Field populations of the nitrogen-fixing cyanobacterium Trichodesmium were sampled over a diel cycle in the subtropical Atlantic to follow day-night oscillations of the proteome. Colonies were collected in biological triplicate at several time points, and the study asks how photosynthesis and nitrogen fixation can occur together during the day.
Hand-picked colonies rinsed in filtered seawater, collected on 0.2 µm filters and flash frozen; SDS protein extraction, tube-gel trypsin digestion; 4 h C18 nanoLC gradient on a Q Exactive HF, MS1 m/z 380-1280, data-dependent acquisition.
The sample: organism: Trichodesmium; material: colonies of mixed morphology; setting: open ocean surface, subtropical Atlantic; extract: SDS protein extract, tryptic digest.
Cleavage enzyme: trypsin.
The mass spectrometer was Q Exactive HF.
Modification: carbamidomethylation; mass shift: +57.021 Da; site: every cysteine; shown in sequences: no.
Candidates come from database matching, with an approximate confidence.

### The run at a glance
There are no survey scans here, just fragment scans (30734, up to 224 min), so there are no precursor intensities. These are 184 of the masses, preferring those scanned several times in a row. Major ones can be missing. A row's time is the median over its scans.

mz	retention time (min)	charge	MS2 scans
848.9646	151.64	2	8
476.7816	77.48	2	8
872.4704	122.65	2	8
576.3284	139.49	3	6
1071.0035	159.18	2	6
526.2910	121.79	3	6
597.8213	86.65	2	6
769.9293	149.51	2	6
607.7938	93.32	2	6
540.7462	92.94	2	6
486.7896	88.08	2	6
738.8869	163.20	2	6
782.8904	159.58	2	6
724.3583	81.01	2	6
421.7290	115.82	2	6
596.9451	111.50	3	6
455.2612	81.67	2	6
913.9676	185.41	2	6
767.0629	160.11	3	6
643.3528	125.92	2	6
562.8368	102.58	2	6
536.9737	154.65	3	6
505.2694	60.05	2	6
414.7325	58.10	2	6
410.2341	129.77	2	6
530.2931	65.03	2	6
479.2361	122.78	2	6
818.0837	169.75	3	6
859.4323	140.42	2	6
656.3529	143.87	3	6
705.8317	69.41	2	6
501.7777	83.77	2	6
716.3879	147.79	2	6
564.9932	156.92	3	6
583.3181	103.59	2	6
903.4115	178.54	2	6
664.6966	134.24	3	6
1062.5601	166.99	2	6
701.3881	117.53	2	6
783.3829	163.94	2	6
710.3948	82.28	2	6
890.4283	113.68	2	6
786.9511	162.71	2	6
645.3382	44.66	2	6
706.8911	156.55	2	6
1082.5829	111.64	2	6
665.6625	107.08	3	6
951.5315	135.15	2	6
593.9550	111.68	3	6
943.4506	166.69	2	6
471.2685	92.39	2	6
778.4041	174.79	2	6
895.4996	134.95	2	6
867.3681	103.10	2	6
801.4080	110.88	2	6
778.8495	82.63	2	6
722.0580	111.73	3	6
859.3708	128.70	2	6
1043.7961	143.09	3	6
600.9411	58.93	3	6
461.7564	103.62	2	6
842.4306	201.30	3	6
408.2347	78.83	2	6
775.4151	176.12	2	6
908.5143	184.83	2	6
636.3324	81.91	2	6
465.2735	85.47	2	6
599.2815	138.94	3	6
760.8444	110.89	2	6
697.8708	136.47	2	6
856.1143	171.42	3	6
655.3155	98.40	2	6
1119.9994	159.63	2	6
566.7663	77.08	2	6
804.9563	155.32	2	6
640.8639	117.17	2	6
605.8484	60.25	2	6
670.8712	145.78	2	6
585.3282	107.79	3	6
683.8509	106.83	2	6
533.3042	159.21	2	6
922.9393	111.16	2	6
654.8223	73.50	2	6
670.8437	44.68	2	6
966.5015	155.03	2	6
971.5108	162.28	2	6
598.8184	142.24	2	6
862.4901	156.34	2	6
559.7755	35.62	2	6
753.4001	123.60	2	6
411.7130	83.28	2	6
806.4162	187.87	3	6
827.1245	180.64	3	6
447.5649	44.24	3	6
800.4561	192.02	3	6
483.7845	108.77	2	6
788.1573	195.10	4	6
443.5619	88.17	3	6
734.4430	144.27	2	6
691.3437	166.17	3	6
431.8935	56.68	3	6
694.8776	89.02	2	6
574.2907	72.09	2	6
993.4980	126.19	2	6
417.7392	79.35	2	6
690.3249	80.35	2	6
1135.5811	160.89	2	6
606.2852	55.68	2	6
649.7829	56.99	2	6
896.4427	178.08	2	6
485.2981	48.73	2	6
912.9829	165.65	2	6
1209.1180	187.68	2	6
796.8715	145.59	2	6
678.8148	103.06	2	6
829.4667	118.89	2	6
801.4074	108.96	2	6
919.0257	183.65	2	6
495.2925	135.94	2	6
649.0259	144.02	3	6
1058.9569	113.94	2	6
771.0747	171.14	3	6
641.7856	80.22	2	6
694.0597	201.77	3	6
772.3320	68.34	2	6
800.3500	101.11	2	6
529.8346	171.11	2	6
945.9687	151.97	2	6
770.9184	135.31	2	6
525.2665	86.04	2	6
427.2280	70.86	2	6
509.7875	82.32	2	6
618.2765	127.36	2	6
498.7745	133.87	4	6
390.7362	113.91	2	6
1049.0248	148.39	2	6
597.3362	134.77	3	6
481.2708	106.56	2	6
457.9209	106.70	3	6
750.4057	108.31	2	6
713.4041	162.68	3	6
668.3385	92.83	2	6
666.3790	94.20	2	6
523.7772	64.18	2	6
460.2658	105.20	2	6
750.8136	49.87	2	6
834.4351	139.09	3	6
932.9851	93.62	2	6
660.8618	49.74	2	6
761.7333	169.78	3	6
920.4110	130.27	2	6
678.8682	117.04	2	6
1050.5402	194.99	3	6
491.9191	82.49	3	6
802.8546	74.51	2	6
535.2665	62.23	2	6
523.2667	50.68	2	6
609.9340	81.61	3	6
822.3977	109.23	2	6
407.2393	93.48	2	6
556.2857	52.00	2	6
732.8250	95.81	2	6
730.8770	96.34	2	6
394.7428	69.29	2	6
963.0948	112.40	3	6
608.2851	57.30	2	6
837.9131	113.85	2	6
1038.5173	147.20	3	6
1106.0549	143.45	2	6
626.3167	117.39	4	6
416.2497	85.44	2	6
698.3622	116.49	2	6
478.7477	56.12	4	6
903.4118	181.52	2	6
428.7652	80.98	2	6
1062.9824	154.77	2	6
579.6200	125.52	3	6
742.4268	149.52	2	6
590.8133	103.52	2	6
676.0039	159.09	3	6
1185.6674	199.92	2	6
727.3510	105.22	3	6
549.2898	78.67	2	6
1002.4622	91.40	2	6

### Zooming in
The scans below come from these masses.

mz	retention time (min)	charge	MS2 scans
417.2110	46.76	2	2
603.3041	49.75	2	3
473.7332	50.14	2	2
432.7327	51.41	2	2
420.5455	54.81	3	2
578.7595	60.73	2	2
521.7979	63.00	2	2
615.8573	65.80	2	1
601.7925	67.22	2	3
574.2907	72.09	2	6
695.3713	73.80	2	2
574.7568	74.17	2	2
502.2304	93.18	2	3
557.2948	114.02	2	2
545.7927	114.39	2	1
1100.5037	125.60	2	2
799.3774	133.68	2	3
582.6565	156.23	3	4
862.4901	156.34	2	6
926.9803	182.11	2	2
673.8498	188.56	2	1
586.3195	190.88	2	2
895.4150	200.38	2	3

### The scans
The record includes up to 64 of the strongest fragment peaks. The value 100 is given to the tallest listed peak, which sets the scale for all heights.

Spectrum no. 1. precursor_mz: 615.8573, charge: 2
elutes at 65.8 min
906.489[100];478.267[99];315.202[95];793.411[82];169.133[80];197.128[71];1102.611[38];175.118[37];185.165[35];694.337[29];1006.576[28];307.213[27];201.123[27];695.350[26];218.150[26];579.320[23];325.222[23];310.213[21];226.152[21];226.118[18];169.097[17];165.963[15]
Sequence: KPVIVTDYPAK
Confidence in the match: 99%
Close rivals: none in contention
Fragment assignments:
- 169.097: internal PA
- 169.133: internal PV-CO
- 197.128: internal PV
- 201.123: y2-NH3
- 218.150: y2
- 226.152: b2
- 307.213: b3-H2O
- 310.213: internal PVI
- 315.202: y3
- 325.222: b3
- 478.267: y4
- 694.337: y6
- 793.411: y7
- 906.489: y8
- 1102.611: y10

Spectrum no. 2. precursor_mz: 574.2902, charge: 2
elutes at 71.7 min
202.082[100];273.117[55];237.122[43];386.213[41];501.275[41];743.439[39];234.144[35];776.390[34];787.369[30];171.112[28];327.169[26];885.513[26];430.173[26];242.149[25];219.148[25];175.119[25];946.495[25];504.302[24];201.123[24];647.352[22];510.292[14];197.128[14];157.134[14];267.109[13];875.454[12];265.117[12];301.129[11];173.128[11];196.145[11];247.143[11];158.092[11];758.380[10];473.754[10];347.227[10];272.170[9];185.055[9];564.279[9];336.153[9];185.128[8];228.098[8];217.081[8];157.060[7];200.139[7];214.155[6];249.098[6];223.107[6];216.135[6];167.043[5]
Sequence: SNAVEHYLSK
Confidence in the match: 99%
Close rivals: none in contention
Fragment assignments:
- 185.055: b2-NH3
- 202.082: b2
- 216.135: y2-H2O
- 234.144: y2
- 273.117: b3
- 347.227: y3
- 430.173: internal EHY
- 473.754: y8²⁺
- 510.292: y4
- 647.352: y5
- 758.380: y6-H2O
- 776.390: y6
- 875.454: y7
- 946.495: y8

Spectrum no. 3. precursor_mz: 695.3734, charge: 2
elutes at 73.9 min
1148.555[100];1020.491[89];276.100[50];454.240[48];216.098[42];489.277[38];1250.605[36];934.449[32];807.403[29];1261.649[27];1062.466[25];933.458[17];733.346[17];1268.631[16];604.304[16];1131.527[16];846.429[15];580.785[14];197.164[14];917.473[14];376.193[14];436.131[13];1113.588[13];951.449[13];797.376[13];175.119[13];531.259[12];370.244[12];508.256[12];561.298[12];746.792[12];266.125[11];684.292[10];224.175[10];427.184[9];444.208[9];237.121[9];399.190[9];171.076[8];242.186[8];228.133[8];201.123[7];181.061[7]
Sequence: KIQSSLEDISNR
Confidence in the match: 90%
Close rivals: none in contention
Fragment assignments:
- 175.119: y1
- 201.123: internal SL
- 216.098: internal QS
- 224.175: b2-H2O
- 242.186: b2
- 370.244: b3
- 376.193: y3
- 489.277: y4
- 604.304: y5
- 733.346: y6
- 846.429: y7
- 933.458: y8
- 1020.491: y9
- 1131.527: y10-NH3
- 1148.555: y10

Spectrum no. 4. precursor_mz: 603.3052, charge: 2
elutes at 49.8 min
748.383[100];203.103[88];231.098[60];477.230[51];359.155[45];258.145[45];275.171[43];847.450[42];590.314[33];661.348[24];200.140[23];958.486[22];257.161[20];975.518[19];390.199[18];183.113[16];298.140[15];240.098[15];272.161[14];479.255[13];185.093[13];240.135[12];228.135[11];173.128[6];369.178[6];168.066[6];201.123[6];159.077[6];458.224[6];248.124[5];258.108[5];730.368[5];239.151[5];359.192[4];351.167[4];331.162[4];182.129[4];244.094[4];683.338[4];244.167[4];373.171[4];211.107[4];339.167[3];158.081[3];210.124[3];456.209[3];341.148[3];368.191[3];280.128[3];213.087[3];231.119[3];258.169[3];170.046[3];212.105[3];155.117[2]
Sequence: TEQVSALSDQK
Confidence in the match: 99%
Close rivals: none in contention
Fragment assignments:
- 159.077: internal SA
- 173.128: internal LS-CO
- 183.113: internal LS-H2O
- 200.140: internal QV-CO
- 201.123: internal LS
- 203.103: a2
- 213.087: b2-H2O
- 228.135: internal QV
- 231.098: b2
- 240.098: internal EQ-H2O
- 244.094: internal DQ
- 257.161: y2-H2O
- 258.108: internal EQ
- 258.145: y2-NH3
- 272.161: internal SAL
- 275.171: y2
- 331.162: a3
- 341.148: b3-H2O
- 359.155: b3
- 359.192: internal SALS
- 373.171: y3-NH3
- 390.199: y3
- 458.224: b4
- 477.230: y4
- 479.255: y9-H2O²⁺
- 590.314: y5
- 661.348: y6
- 730.368: y7-H2O
- 748.383: y7
- 847.450: y8
- 958.486: y9-NH3
- 975.518: y9

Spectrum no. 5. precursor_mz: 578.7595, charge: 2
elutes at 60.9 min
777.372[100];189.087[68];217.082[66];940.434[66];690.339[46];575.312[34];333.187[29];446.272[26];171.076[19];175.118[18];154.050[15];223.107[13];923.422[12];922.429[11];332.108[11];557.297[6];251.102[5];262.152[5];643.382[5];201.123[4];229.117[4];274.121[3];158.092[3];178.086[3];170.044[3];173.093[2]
Sequence: SEYSDEIASR
Confidence in the match: 99%
Close rivals: none in contention
Fragment assignments:
- 158.092: y1-NH3
- 175.118: y1
- 189.087: a2
- 217.082: b2
- 223.107: internal YS-CO
- 251.102: internal YS
- 262.152: y2
- 332.108: internal SDE
- 333.187: y3
- 446.272: y4
- 557.297: y5-H2O
- 575.312: y5
- 690.339: y6
- 777.372: y7
- 922.429: y8-H2O
- 940.434: y8

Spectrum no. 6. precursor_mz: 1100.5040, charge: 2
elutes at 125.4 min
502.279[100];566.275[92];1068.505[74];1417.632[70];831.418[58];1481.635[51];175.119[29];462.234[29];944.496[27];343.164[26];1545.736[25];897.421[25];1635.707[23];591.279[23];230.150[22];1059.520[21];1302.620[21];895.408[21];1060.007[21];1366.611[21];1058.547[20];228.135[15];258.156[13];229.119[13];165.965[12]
Sequence: GGLDFTKDDENINSQPFM[+15.9949]R
Confidence in the match: 30%
Close rivals: GGLDFTKDDENINSQP[+15.9949]FMR, 5%
The doubt is over which residue is modified.
Fragment assignments (first sequence):
- 175.119: y1
- 228.135: b3
- 258.156: y2-CH4SO
- 343.164: b4
- 502.279: y4-CH4SO
- 566.275: y4
- 591.279: b6
- 831.418: y7-CH4SO
- 895.408: y7
- 944.496: y8-CH4SO
- 1068.505: precursor-CH4SO²⁺
- 1366.611: y11
- 1417.632: y12-CH4SO
- 1481.635: y12
- 1545.736: y13-CH4SO

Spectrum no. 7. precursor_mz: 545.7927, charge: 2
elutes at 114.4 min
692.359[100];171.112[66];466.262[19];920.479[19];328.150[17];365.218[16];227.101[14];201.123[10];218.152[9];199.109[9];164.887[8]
Sequence: AVLDPETFAK
Confidence in the match: 99%
Close rivals: none in contention
Fragment assignments:
- 171.112: b2
- 199.109: internal PE-CO
- 201.123: y2-NH3
- 218.152: y2
- 227.101: internal PE
- 328.150: internal PET
- 365.218: y3
- 466.262: y4
- 692.359: y6
- 920.479: y8

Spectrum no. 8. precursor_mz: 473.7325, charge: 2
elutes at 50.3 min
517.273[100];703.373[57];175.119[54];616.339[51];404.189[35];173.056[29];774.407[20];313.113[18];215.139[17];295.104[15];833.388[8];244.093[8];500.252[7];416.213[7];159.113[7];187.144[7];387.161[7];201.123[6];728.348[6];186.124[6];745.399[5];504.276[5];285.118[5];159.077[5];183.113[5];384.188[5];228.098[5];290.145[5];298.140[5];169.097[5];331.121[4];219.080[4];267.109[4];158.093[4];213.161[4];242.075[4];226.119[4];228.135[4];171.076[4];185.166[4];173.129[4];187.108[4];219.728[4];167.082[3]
Sequence: GDASVLNDR
Confidence in the match: 99%
Close rivals: none in contention
Fragment assignments:
- 158.093: y1-NH3
- 159.077: internal AS
- 159.113: internal SV-CO
- 169.097: internal SV-H2O
- 173.056: b2
- 175.119: y1
- 185.166: internal VL-CO
- 187.108: internal SV
- 213.161: internal VL
- 228.135: internal LN
- 244.093: b3
- 290.145: y2
- 313.113: b4-H2O
- 331.121: b4
- 387.161: y3-NH3
- 404.189: y3
- 500.252: y4-NH3
- 517.273: y4
- 616.339: y5
- 703.373: y6
- 774.407: y7

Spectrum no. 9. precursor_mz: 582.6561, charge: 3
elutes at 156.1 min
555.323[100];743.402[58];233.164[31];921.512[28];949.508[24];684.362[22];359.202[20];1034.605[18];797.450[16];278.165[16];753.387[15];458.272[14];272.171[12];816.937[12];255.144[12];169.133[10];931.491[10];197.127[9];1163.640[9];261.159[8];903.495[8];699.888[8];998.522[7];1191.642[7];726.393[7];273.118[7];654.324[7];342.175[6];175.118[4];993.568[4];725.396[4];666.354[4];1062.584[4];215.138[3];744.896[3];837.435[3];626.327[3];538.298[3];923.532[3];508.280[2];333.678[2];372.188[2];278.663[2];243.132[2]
Sequence: no reliable match

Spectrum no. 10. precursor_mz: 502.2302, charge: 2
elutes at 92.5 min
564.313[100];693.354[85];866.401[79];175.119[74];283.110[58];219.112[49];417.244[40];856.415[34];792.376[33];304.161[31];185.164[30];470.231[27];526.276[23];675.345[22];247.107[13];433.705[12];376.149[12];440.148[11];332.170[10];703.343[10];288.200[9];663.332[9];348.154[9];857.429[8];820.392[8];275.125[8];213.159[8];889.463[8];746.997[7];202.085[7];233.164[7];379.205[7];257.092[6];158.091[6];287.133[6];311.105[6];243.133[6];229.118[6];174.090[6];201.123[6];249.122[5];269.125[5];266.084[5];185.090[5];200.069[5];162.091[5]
Sequence: M[+15.9949]YEFIER
Confidence in the match: 99%
Close rivals: none in contention
Fragment assignments:
- 158.091: y1-NH3
- 175.119: y1
- 243.133: internal IE
- 247.107: b2-CH4SO
- 283.110: a2
- 287.133: y2-NH3
- 304.161: y2
- 311.105: b2
- 376.149: b3-CH4SO
- 417.244: y3
- 440.148: b3
- 470.231: precursor-CH4SO²⁺
- 564.313: y4
- 675.345: y5-H2O
- 693.354: y5
- 856.415: y6

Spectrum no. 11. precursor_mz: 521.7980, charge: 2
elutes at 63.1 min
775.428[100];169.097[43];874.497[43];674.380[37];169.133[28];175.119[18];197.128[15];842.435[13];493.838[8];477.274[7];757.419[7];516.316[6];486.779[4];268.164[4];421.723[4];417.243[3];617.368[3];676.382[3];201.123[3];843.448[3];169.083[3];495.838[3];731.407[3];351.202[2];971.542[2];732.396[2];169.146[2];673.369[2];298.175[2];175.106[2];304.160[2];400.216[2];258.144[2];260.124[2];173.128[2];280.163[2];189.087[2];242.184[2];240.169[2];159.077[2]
Sequence: APVTGTVIER
Confidence in the match: 99%
Close rivals: none in contention
Fragment assignments:
- 159.077: internal TG
- 169.097: b2
- 169.133: internal PV-CO
- 173.128: internal VT-CO
- 175.119: y1
- 197.128: internal PV
- 201.123: internal VT
- 240.169: a3
- 258.144: internal VTG
- 260.124: internal TGT
- 268.164: b3
- 280.163: internal PVT-H2O
- 298.175: internal PVT
- 304.160: y2
- 351.202: b4-H2O
- 400.216: y3-NH3
- 417.243: y3
- 477.274: y9-H2O²⁺
- 516.316: y4
- 674.380: y6
- 757.419: y7-H2O
- 775.428: y7
- 874.497: y8
- 971.542: y9

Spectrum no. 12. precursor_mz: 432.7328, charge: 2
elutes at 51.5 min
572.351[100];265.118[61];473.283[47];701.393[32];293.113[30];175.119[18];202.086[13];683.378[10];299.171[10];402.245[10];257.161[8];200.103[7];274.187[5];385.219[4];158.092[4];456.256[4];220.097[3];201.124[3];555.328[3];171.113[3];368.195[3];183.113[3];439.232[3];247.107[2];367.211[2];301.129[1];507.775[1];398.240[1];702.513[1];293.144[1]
Sequence: YEVAQVR
Confidence in the match: 99%
Close rivals: none in contention
Fragment assignments:
- 158.092: y1-NH3
- 171.113: internal VA
- 175.119: y1
- 200.103: internal AQ
- 257.161: y2-NH3
- 265.118: a2
- 274.187: y2
- 293.113: b2
- 299.171: internal VAQ
- 385.219: y3-NH3
- 398.240: internal VAQV
- 402.245: y3
- 456.256: y4-NH3
- 473.283: y4
- 555.328: y5-NH3
- 572.351: y5
- 683.378: y6-H2O
- 701.393: y6

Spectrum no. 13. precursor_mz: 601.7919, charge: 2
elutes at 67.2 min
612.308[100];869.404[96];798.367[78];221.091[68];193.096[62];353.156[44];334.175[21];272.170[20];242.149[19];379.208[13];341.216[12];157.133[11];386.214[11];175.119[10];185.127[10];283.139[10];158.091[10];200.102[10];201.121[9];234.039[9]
Sequence: GYLAGEPENPR
Confidence in the match: 99%
Close rivals: none in contention
Fragment assignments:
- 157.133: internal LA-CO
- 158.091: y1-NH3
- 175.119: y1
- 185.127: internal LA
- 193.096: a2
- 221.091: b2
- 242.149: internal LAG
- 272.170: y2
- 334.175: b3
- 386.214: y3
- 612.308: y5
- 798.367: y7
- 869.404: y8

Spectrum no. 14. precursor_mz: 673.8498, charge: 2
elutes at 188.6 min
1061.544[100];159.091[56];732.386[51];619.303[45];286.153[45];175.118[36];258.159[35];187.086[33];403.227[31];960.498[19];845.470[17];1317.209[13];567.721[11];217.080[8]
Sequence: VWTDLLTDLDR
Confidence in the match: 99%
Close rivals: none in contention
Fragment assignments:
- 159.091: imm W
- 175.118: y1
- 217.080: internal TD
- 258.159: a2
- 286.153: b2
- 403.227: y3
- 619.303: y5
- 732.386: y6
- 845.470: y7
- 960.498: y8
- 1061.544: y9

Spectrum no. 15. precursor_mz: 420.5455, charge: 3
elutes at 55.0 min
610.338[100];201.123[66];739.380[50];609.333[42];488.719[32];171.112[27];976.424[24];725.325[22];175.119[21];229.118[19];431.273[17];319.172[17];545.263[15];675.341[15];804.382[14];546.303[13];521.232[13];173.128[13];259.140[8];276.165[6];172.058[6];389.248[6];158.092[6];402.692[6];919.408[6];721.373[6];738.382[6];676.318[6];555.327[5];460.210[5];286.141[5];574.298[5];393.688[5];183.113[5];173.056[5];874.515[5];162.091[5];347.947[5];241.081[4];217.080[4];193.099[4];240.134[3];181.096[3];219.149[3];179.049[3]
Sequence: GLLGDEEDRQK
Confidence in the match: 99%
Close rivals: none in contention
Fragment assignments:
- 171.112: b2
- 286.141: internal LGD
- 393.688: y6-H2O²⁺
- 402.692: y6²⁺
- 431.273: y3
- 460.210: y7²⁺
- 488.719: y8²⁺
- 545.263: y9²⁺
- 546.303: y4
- 675.341: y5
- 804.382: y6
- 919.408: y7
- 976.424: y8

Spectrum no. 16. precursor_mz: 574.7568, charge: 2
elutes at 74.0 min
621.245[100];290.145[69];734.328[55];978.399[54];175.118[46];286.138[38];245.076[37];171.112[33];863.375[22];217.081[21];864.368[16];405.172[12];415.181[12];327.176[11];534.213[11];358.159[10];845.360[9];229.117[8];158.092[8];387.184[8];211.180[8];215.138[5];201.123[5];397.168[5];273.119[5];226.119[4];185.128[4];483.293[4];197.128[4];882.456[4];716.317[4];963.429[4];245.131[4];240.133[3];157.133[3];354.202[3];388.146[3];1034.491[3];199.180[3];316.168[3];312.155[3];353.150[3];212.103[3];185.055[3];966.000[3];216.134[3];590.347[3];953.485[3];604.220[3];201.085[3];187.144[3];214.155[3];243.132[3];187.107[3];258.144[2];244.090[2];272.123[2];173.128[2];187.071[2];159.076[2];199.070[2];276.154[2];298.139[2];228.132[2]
Sequence: GLDELSEDDR
Confidence in the match: 99%
Close rivals: none in contention
Fragment assignments:
- 158.092: y1-NH3
- 171.112: b2
- 173.128: internal LS-CO
- 175.118: y1
- 199.070: internal SE-H2O
- 201.123: internal LS
- 215.138: internal EL-CO
- 217.081: internal SE
- 229.117: internal LD
- 243.132: internal EL
- 245.076: internal DE
- 258.144: a3
- 273.119: y2-NH3
- 286.138: b3
- 290.145: y2
- 358.159: internal LDE
- 387.184: a4
- 388.146: y3-NH3
- 397.168: b4-H2O
- 405.172: y3
- 415.181: b4
- 534.213: y4
- 604.220: y5-NH3
- 621.245: y5
- 716.317: y6-H2O
- 734.328: y6
- 845.360: y7-H2O
- 863.375: y7
- 978.399: y8

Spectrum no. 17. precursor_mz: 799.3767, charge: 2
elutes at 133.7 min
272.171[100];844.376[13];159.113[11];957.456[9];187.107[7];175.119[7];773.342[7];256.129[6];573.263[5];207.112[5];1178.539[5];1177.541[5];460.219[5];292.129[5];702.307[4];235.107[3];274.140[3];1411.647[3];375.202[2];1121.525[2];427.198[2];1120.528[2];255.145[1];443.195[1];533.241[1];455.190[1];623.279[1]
Sequence: SVSFGYLAAEGEDPR
Confidence in the match: 99%
Close rivals: none in contention
Fragment assignments:
- 159.113: a2
- 175.119: y1
- 187.107: b2
- 207.112: internal SF-CO
- 235.107: internal SF
- 255.145: y2-NH3
- 256.129: b3-H2O
- 272.171: y2
- 274.140: b3
- 292.129: internal SFG
- 455.190: internal SFGY
- 460.219: b5-H2O
- 573.263: y5
- 623.279: b6-H2O
- 702.307: y6
- 773.342: y7
- 844.376: y8
- 957.456: y9
- 1120.528: y10
- 1121.525: y10 13C
- 1177.541: y11
- 1178.539: y11 13C
- 1411.647: y13

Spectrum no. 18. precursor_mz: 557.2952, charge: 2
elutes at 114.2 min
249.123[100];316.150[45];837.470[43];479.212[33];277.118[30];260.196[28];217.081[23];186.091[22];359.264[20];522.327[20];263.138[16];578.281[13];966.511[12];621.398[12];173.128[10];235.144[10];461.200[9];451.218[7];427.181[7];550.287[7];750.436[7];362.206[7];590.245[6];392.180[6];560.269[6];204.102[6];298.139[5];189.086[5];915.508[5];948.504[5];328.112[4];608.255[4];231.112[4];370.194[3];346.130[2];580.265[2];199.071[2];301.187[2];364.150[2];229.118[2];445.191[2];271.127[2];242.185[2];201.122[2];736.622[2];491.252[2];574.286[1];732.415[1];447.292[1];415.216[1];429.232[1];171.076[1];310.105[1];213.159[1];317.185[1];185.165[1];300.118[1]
Sequence: FESEVYVLK
Confidence in the match: 99%
Close rivals: none in contention
Fragment assignments:
- 185.165: internal VL-CO
- 189.086: internal ES-CO
- 199.071: internal ES-H2O
- 201.122: internal EV-CO
- 213.159: internal VL
- 217.081: internal ES
- 229.118: internal EV
- 235.144: internal VY-CO
- 242.185: y2-H2O
- 249.123: a2
- 260.196: y2
- 263.138: internal VY
- 277.118: b2
- 298.139: internal SEV-H2O
- 316.150: internal SEV
- 359.264: y3
- 362.206: internal VYV
- 364.150: b3
- 392.180: internal EVY
- 445.191: internal ESEV
- 479.212: internal SEVY
- 491.252: internal EVYV
- 522.327: y4
- 621.398: y5
- 750.436: y6
- 837.470: y7
- 948.504: y8-H2O
- 966.511: y8

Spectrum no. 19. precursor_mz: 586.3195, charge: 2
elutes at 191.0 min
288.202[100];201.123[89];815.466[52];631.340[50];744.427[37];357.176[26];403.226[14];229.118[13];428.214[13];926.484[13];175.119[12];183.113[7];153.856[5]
Sequence: DLQAIIDDLR
Confidence in the match: 99%
Close rivals: none in contention
Fragment assignments:
- 175.119: y1
- 201.123: a2
- 229.118: b2
- 288.202: y2
- 357.176: b3
- 403.226: y3
- 428.214: b4
- 631.340: y5
- 744.427: y6
- 815.466: y7
- 926.484: y8-NH3

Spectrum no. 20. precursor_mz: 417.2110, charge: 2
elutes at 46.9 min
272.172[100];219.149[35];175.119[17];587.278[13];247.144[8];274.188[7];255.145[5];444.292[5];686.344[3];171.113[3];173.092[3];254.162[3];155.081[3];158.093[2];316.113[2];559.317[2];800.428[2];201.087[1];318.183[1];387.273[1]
Sequence: FVAEDPR
Confidence in the match: 99%
Close rivals: none in contention
Fragment assignments:
- 158.093: y1-NH3
- 171.113: internal VA
- 173.092: internal AE-CO
- 175.119: y1
- 201.087: internal AE
- 219.149: a2
- 247.144: b2
- 254.162: y2-H2O
- 255.145: y2-NH3
- 272.172: y2
- 316.113: internal AED
- 318.183: b3
- 587.278: y5
- 686.344: y6

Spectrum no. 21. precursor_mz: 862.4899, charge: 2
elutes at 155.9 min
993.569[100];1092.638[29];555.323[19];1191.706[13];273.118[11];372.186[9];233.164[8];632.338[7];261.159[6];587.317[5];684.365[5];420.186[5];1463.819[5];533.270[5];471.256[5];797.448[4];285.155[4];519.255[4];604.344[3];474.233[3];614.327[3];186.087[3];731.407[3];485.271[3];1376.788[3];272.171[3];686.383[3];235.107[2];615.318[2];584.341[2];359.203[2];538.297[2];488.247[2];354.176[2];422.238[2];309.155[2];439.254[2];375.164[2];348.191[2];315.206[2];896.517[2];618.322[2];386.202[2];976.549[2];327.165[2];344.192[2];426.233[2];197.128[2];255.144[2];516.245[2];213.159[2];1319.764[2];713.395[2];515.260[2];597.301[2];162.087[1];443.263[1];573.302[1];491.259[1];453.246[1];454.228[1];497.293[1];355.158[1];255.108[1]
Sequence: LFSGQVVPVIEPVSPR
Confidence in the match: 99%
Close rivals: none in contention
Fragment assignments:
- 186.087: internal GQ
- 197.128: internal VP
- 213.159: internal VI
- 233.164: a2
- 235.107: internal FS
- 255.108: internal SGQ-H2O
- 255.144: y2-NH3
- 261.159: b2
- 272.171: y2
- 273.118: internal SGQ
- 285.155: internal GQV
- 348.191: b3
- 359.203: y3
- 372.186: internal SGQV
- 420.186: internal FSGQ
- 439.254: internal PVIE
- 497.293: y9²⁺
- 515.260: b5-H2O
- 516.245: b5-NH3
- 533.270: b5
- 538.297: y5-NH3
- 555.323: y5
- 604.344: a6
- 614.327: b6-H2O
- 632.338: b6
- 684.365: y6
- 713.395: b7-H2O
- 731.407: b7
- 797.448: y7
- 896.517: y8
- 976.549: y9-NH3
- 993.569: y9
- 1092.638: y10
- 1191.706: y11
- 1319.764: y12
- 1376.788: y13
- 1463.819: y14

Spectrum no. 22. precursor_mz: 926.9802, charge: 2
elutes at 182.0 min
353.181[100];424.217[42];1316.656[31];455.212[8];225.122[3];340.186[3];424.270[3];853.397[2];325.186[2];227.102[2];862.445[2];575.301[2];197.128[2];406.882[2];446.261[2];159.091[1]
Sequence: [-17.0265]-QLQAIPELDSTVEVEAK
Confidence in the match: 90%
Close rivals: none in contention
Fragment assignments:
- 197.128: a2
- 225.122: b2
- 227.102: internal PE
- 325.186: a3
- 340.186: internal IPE
- 353.181: b3
- 424.217: b4
- 446.261: y4
- 455.212: internal PELD
- 575.301: y5
- 862.445: y8
- 1316.656: y12

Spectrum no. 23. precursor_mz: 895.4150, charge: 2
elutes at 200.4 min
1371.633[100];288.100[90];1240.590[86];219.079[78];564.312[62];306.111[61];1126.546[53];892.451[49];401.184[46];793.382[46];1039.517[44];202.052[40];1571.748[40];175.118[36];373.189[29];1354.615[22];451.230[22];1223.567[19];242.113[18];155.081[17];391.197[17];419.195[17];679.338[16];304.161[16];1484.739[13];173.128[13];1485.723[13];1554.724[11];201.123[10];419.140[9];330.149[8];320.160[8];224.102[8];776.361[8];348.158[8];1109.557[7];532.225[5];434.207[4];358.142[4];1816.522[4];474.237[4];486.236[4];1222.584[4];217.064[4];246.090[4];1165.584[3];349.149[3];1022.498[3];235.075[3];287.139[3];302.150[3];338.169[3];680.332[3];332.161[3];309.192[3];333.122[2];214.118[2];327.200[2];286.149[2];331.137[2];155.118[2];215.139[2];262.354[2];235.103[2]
Sequence: AM[+15.9949]SIMNSFVNDIFER
Confidence in the match: 99%
Close rivals: none in contention
Fragment assignments:
- 155.081: b2-CH4SO
- 173.128: internal SI-CO
- 175.118: y1
- 201.123: internal SI
- 214.118: internal VN
- 217.064: internal M[+15.9949]S-H2O
- 219.079: b2
- 235.075: internal M[+15.9949]S
- 242.113: b3-CH4SO
- 246.090: internal MN
- 286.149: y2-H2O
- 288.100: b3-H2O
- 304.161: y2
- 306.111: b3
- 330.149: internal M[+15.9949]SI-H2O
- 331.137: internal NSF-H2O
- 332.161: internal SIM
- 333.122: internal MNS
- 348.158: internal M[+15.9949]SI
- 349.149: internal NSF
- 391.197: a4
- 401.184: b4-H2O
- 419.195: b4
- 434.207: y3-NH3
- 451.230: y3
- 486.236: b5-CH4SO
- 532.225: b5-H2O
- 564.312: y4
- 679.338: y5
- 776.361: y6-NH3
- 793.382: y6
- 892.451: y7
- 1022.498: y8-NH3
- 1039.517: y8
- 1126.546: y9
- 1222.584: y10-H2O
- 1223.567: y10-NH3
- 1240.590: y10
- 1354.615: y11-NH3
- 1371.633: y11
- 1554.724: y13-NH3
- 1571.748: y13

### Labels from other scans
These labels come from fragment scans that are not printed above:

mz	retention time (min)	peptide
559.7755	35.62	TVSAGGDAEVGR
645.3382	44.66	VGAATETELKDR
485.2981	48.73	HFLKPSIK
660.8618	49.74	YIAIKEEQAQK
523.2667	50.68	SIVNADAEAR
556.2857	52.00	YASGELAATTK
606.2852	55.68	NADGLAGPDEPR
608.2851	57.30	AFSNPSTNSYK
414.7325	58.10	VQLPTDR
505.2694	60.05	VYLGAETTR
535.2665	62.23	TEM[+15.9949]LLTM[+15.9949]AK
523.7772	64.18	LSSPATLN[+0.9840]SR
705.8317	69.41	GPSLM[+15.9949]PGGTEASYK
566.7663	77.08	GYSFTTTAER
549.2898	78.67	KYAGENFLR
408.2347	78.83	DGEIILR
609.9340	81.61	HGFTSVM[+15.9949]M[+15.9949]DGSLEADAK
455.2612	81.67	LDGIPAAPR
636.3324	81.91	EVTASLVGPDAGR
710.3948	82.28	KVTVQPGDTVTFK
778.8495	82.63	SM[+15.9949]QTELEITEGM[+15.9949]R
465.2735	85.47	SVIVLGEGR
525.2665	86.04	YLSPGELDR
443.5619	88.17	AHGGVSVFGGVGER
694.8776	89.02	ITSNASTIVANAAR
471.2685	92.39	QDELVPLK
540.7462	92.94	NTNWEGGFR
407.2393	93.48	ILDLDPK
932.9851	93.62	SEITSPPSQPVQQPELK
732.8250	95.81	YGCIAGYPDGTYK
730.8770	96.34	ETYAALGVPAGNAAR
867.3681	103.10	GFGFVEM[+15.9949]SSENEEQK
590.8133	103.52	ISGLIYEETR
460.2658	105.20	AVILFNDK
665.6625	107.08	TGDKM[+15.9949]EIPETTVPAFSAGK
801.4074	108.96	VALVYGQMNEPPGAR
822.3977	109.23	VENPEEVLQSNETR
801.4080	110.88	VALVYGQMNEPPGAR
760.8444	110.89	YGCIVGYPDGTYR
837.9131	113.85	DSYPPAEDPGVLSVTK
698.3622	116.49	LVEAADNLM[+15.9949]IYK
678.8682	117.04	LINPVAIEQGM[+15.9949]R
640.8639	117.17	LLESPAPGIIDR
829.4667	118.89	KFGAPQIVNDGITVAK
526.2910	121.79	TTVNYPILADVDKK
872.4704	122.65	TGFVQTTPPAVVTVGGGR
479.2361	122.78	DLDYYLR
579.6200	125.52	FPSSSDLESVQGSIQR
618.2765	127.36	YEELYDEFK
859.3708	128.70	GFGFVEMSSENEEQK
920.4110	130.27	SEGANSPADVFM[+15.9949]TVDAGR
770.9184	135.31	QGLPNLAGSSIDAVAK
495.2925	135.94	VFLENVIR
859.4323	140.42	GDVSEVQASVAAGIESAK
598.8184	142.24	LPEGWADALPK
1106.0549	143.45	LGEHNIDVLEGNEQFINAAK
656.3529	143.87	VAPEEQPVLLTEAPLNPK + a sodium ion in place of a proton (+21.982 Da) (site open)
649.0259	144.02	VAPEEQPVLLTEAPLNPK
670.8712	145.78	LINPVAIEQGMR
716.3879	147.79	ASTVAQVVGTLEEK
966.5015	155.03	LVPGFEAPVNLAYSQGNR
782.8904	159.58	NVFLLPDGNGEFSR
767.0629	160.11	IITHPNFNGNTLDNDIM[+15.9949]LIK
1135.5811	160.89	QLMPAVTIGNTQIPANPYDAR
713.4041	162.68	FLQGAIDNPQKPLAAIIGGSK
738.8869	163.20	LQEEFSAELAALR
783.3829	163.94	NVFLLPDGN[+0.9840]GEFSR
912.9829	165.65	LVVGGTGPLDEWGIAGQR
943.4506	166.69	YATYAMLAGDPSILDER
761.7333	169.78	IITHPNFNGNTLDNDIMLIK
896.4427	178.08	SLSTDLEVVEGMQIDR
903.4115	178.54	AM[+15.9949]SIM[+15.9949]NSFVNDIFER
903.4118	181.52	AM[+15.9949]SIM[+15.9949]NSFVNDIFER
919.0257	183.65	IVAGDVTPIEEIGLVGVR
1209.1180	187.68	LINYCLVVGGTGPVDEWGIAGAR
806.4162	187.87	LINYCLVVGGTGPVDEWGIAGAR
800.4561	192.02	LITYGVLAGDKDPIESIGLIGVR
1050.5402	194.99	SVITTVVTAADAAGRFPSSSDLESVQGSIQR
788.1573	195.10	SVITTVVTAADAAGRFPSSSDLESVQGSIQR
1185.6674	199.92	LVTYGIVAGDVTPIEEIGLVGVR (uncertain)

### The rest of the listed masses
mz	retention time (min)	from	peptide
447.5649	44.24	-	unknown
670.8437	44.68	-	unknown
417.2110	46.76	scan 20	FVAEDPR
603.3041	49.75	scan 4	TEQVSALSDQK
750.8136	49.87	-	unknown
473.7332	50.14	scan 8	GDASVLNDR
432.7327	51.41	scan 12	YEVAQVR
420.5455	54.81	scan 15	GLLGDEEDRQK
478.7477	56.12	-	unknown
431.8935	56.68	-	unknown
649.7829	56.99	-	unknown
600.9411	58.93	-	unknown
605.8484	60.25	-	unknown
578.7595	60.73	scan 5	SEYSDEIASR
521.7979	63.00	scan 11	APVTGTVIER
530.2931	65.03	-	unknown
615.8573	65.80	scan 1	KPVIVTDYPAK
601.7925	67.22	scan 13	GYLAGEPENPR
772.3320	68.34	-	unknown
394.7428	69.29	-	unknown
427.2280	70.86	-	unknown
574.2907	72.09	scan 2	SNAVEHYLSK
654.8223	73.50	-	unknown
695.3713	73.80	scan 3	KIQSSLEDISNR
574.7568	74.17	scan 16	GLDELSEDDR
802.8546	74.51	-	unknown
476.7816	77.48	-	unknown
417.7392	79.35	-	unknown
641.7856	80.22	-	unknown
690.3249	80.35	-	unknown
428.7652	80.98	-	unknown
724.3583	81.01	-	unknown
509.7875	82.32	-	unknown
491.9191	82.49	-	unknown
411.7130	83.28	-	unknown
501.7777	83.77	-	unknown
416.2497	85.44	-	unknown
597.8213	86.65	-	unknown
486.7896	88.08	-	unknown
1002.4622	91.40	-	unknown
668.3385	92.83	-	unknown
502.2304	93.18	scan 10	M[+15.9949]YEFIER
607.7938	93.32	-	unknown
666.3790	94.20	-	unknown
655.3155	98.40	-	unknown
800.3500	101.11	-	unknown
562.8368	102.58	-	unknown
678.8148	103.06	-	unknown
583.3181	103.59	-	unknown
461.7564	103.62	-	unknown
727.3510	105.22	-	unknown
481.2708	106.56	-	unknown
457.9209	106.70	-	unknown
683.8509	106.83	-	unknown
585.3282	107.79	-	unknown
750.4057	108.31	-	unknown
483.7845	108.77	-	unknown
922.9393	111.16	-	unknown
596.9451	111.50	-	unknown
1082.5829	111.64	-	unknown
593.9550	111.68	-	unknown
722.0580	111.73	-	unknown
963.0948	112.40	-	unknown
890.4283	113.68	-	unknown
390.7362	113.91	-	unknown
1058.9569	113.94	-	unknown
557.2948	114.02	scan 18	FESEVYVLK
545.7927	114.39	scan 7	AVLDPETFAK
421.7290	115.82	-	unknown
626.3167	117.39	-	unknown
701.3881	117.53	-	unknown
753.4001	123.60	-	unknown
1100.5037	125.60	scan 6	GGLDFTKDDENINSQPFM[+15.9949]R (only a guess)
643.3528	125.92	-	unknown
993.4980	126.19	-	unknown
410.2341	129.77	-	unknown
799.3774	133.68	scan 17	SVSFGYLAAEGEDPR
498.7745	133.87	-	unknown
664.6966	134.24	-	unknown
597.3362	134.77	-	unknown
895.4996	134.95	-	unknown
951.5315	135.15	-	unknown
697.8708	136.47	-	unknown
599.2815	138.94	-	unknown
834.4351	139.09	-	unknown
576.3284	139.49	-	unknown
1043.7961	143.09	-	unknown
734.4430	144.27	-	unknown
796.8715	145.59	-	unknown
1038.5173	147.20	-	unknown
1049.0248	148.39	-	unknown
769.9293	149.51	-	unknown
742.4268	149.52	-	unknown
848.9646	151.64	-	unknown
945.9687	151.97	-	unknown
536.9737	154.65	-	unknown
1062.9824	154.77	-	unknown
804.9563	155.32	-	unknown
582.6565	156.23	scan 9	unknown
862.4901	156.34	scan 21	LFSGQVVPVIEPVSPR
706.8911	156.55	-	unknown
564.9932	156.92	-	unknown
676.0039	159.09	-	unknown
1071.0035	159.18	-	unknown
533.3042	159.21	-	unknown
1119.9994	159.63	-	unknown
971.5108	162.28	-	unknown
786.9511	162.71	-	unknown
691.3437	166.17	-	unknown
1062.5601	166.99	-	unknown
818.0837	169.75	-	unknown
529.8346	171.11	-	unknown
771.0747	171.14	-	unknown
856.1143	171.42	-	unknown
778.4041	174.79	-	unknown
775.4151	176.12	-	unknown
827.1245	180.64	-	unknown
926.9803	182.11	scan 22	[-17.0265]-QLQAIPELDSTVEVEAK
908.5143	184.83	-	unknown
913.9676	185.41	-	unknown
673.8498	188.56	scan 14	VWTDLLTDLDR
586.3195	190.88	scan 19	DLQAIIDDLR
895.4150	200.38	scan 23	AM[+15.9949]SIMNSFVNDIFER
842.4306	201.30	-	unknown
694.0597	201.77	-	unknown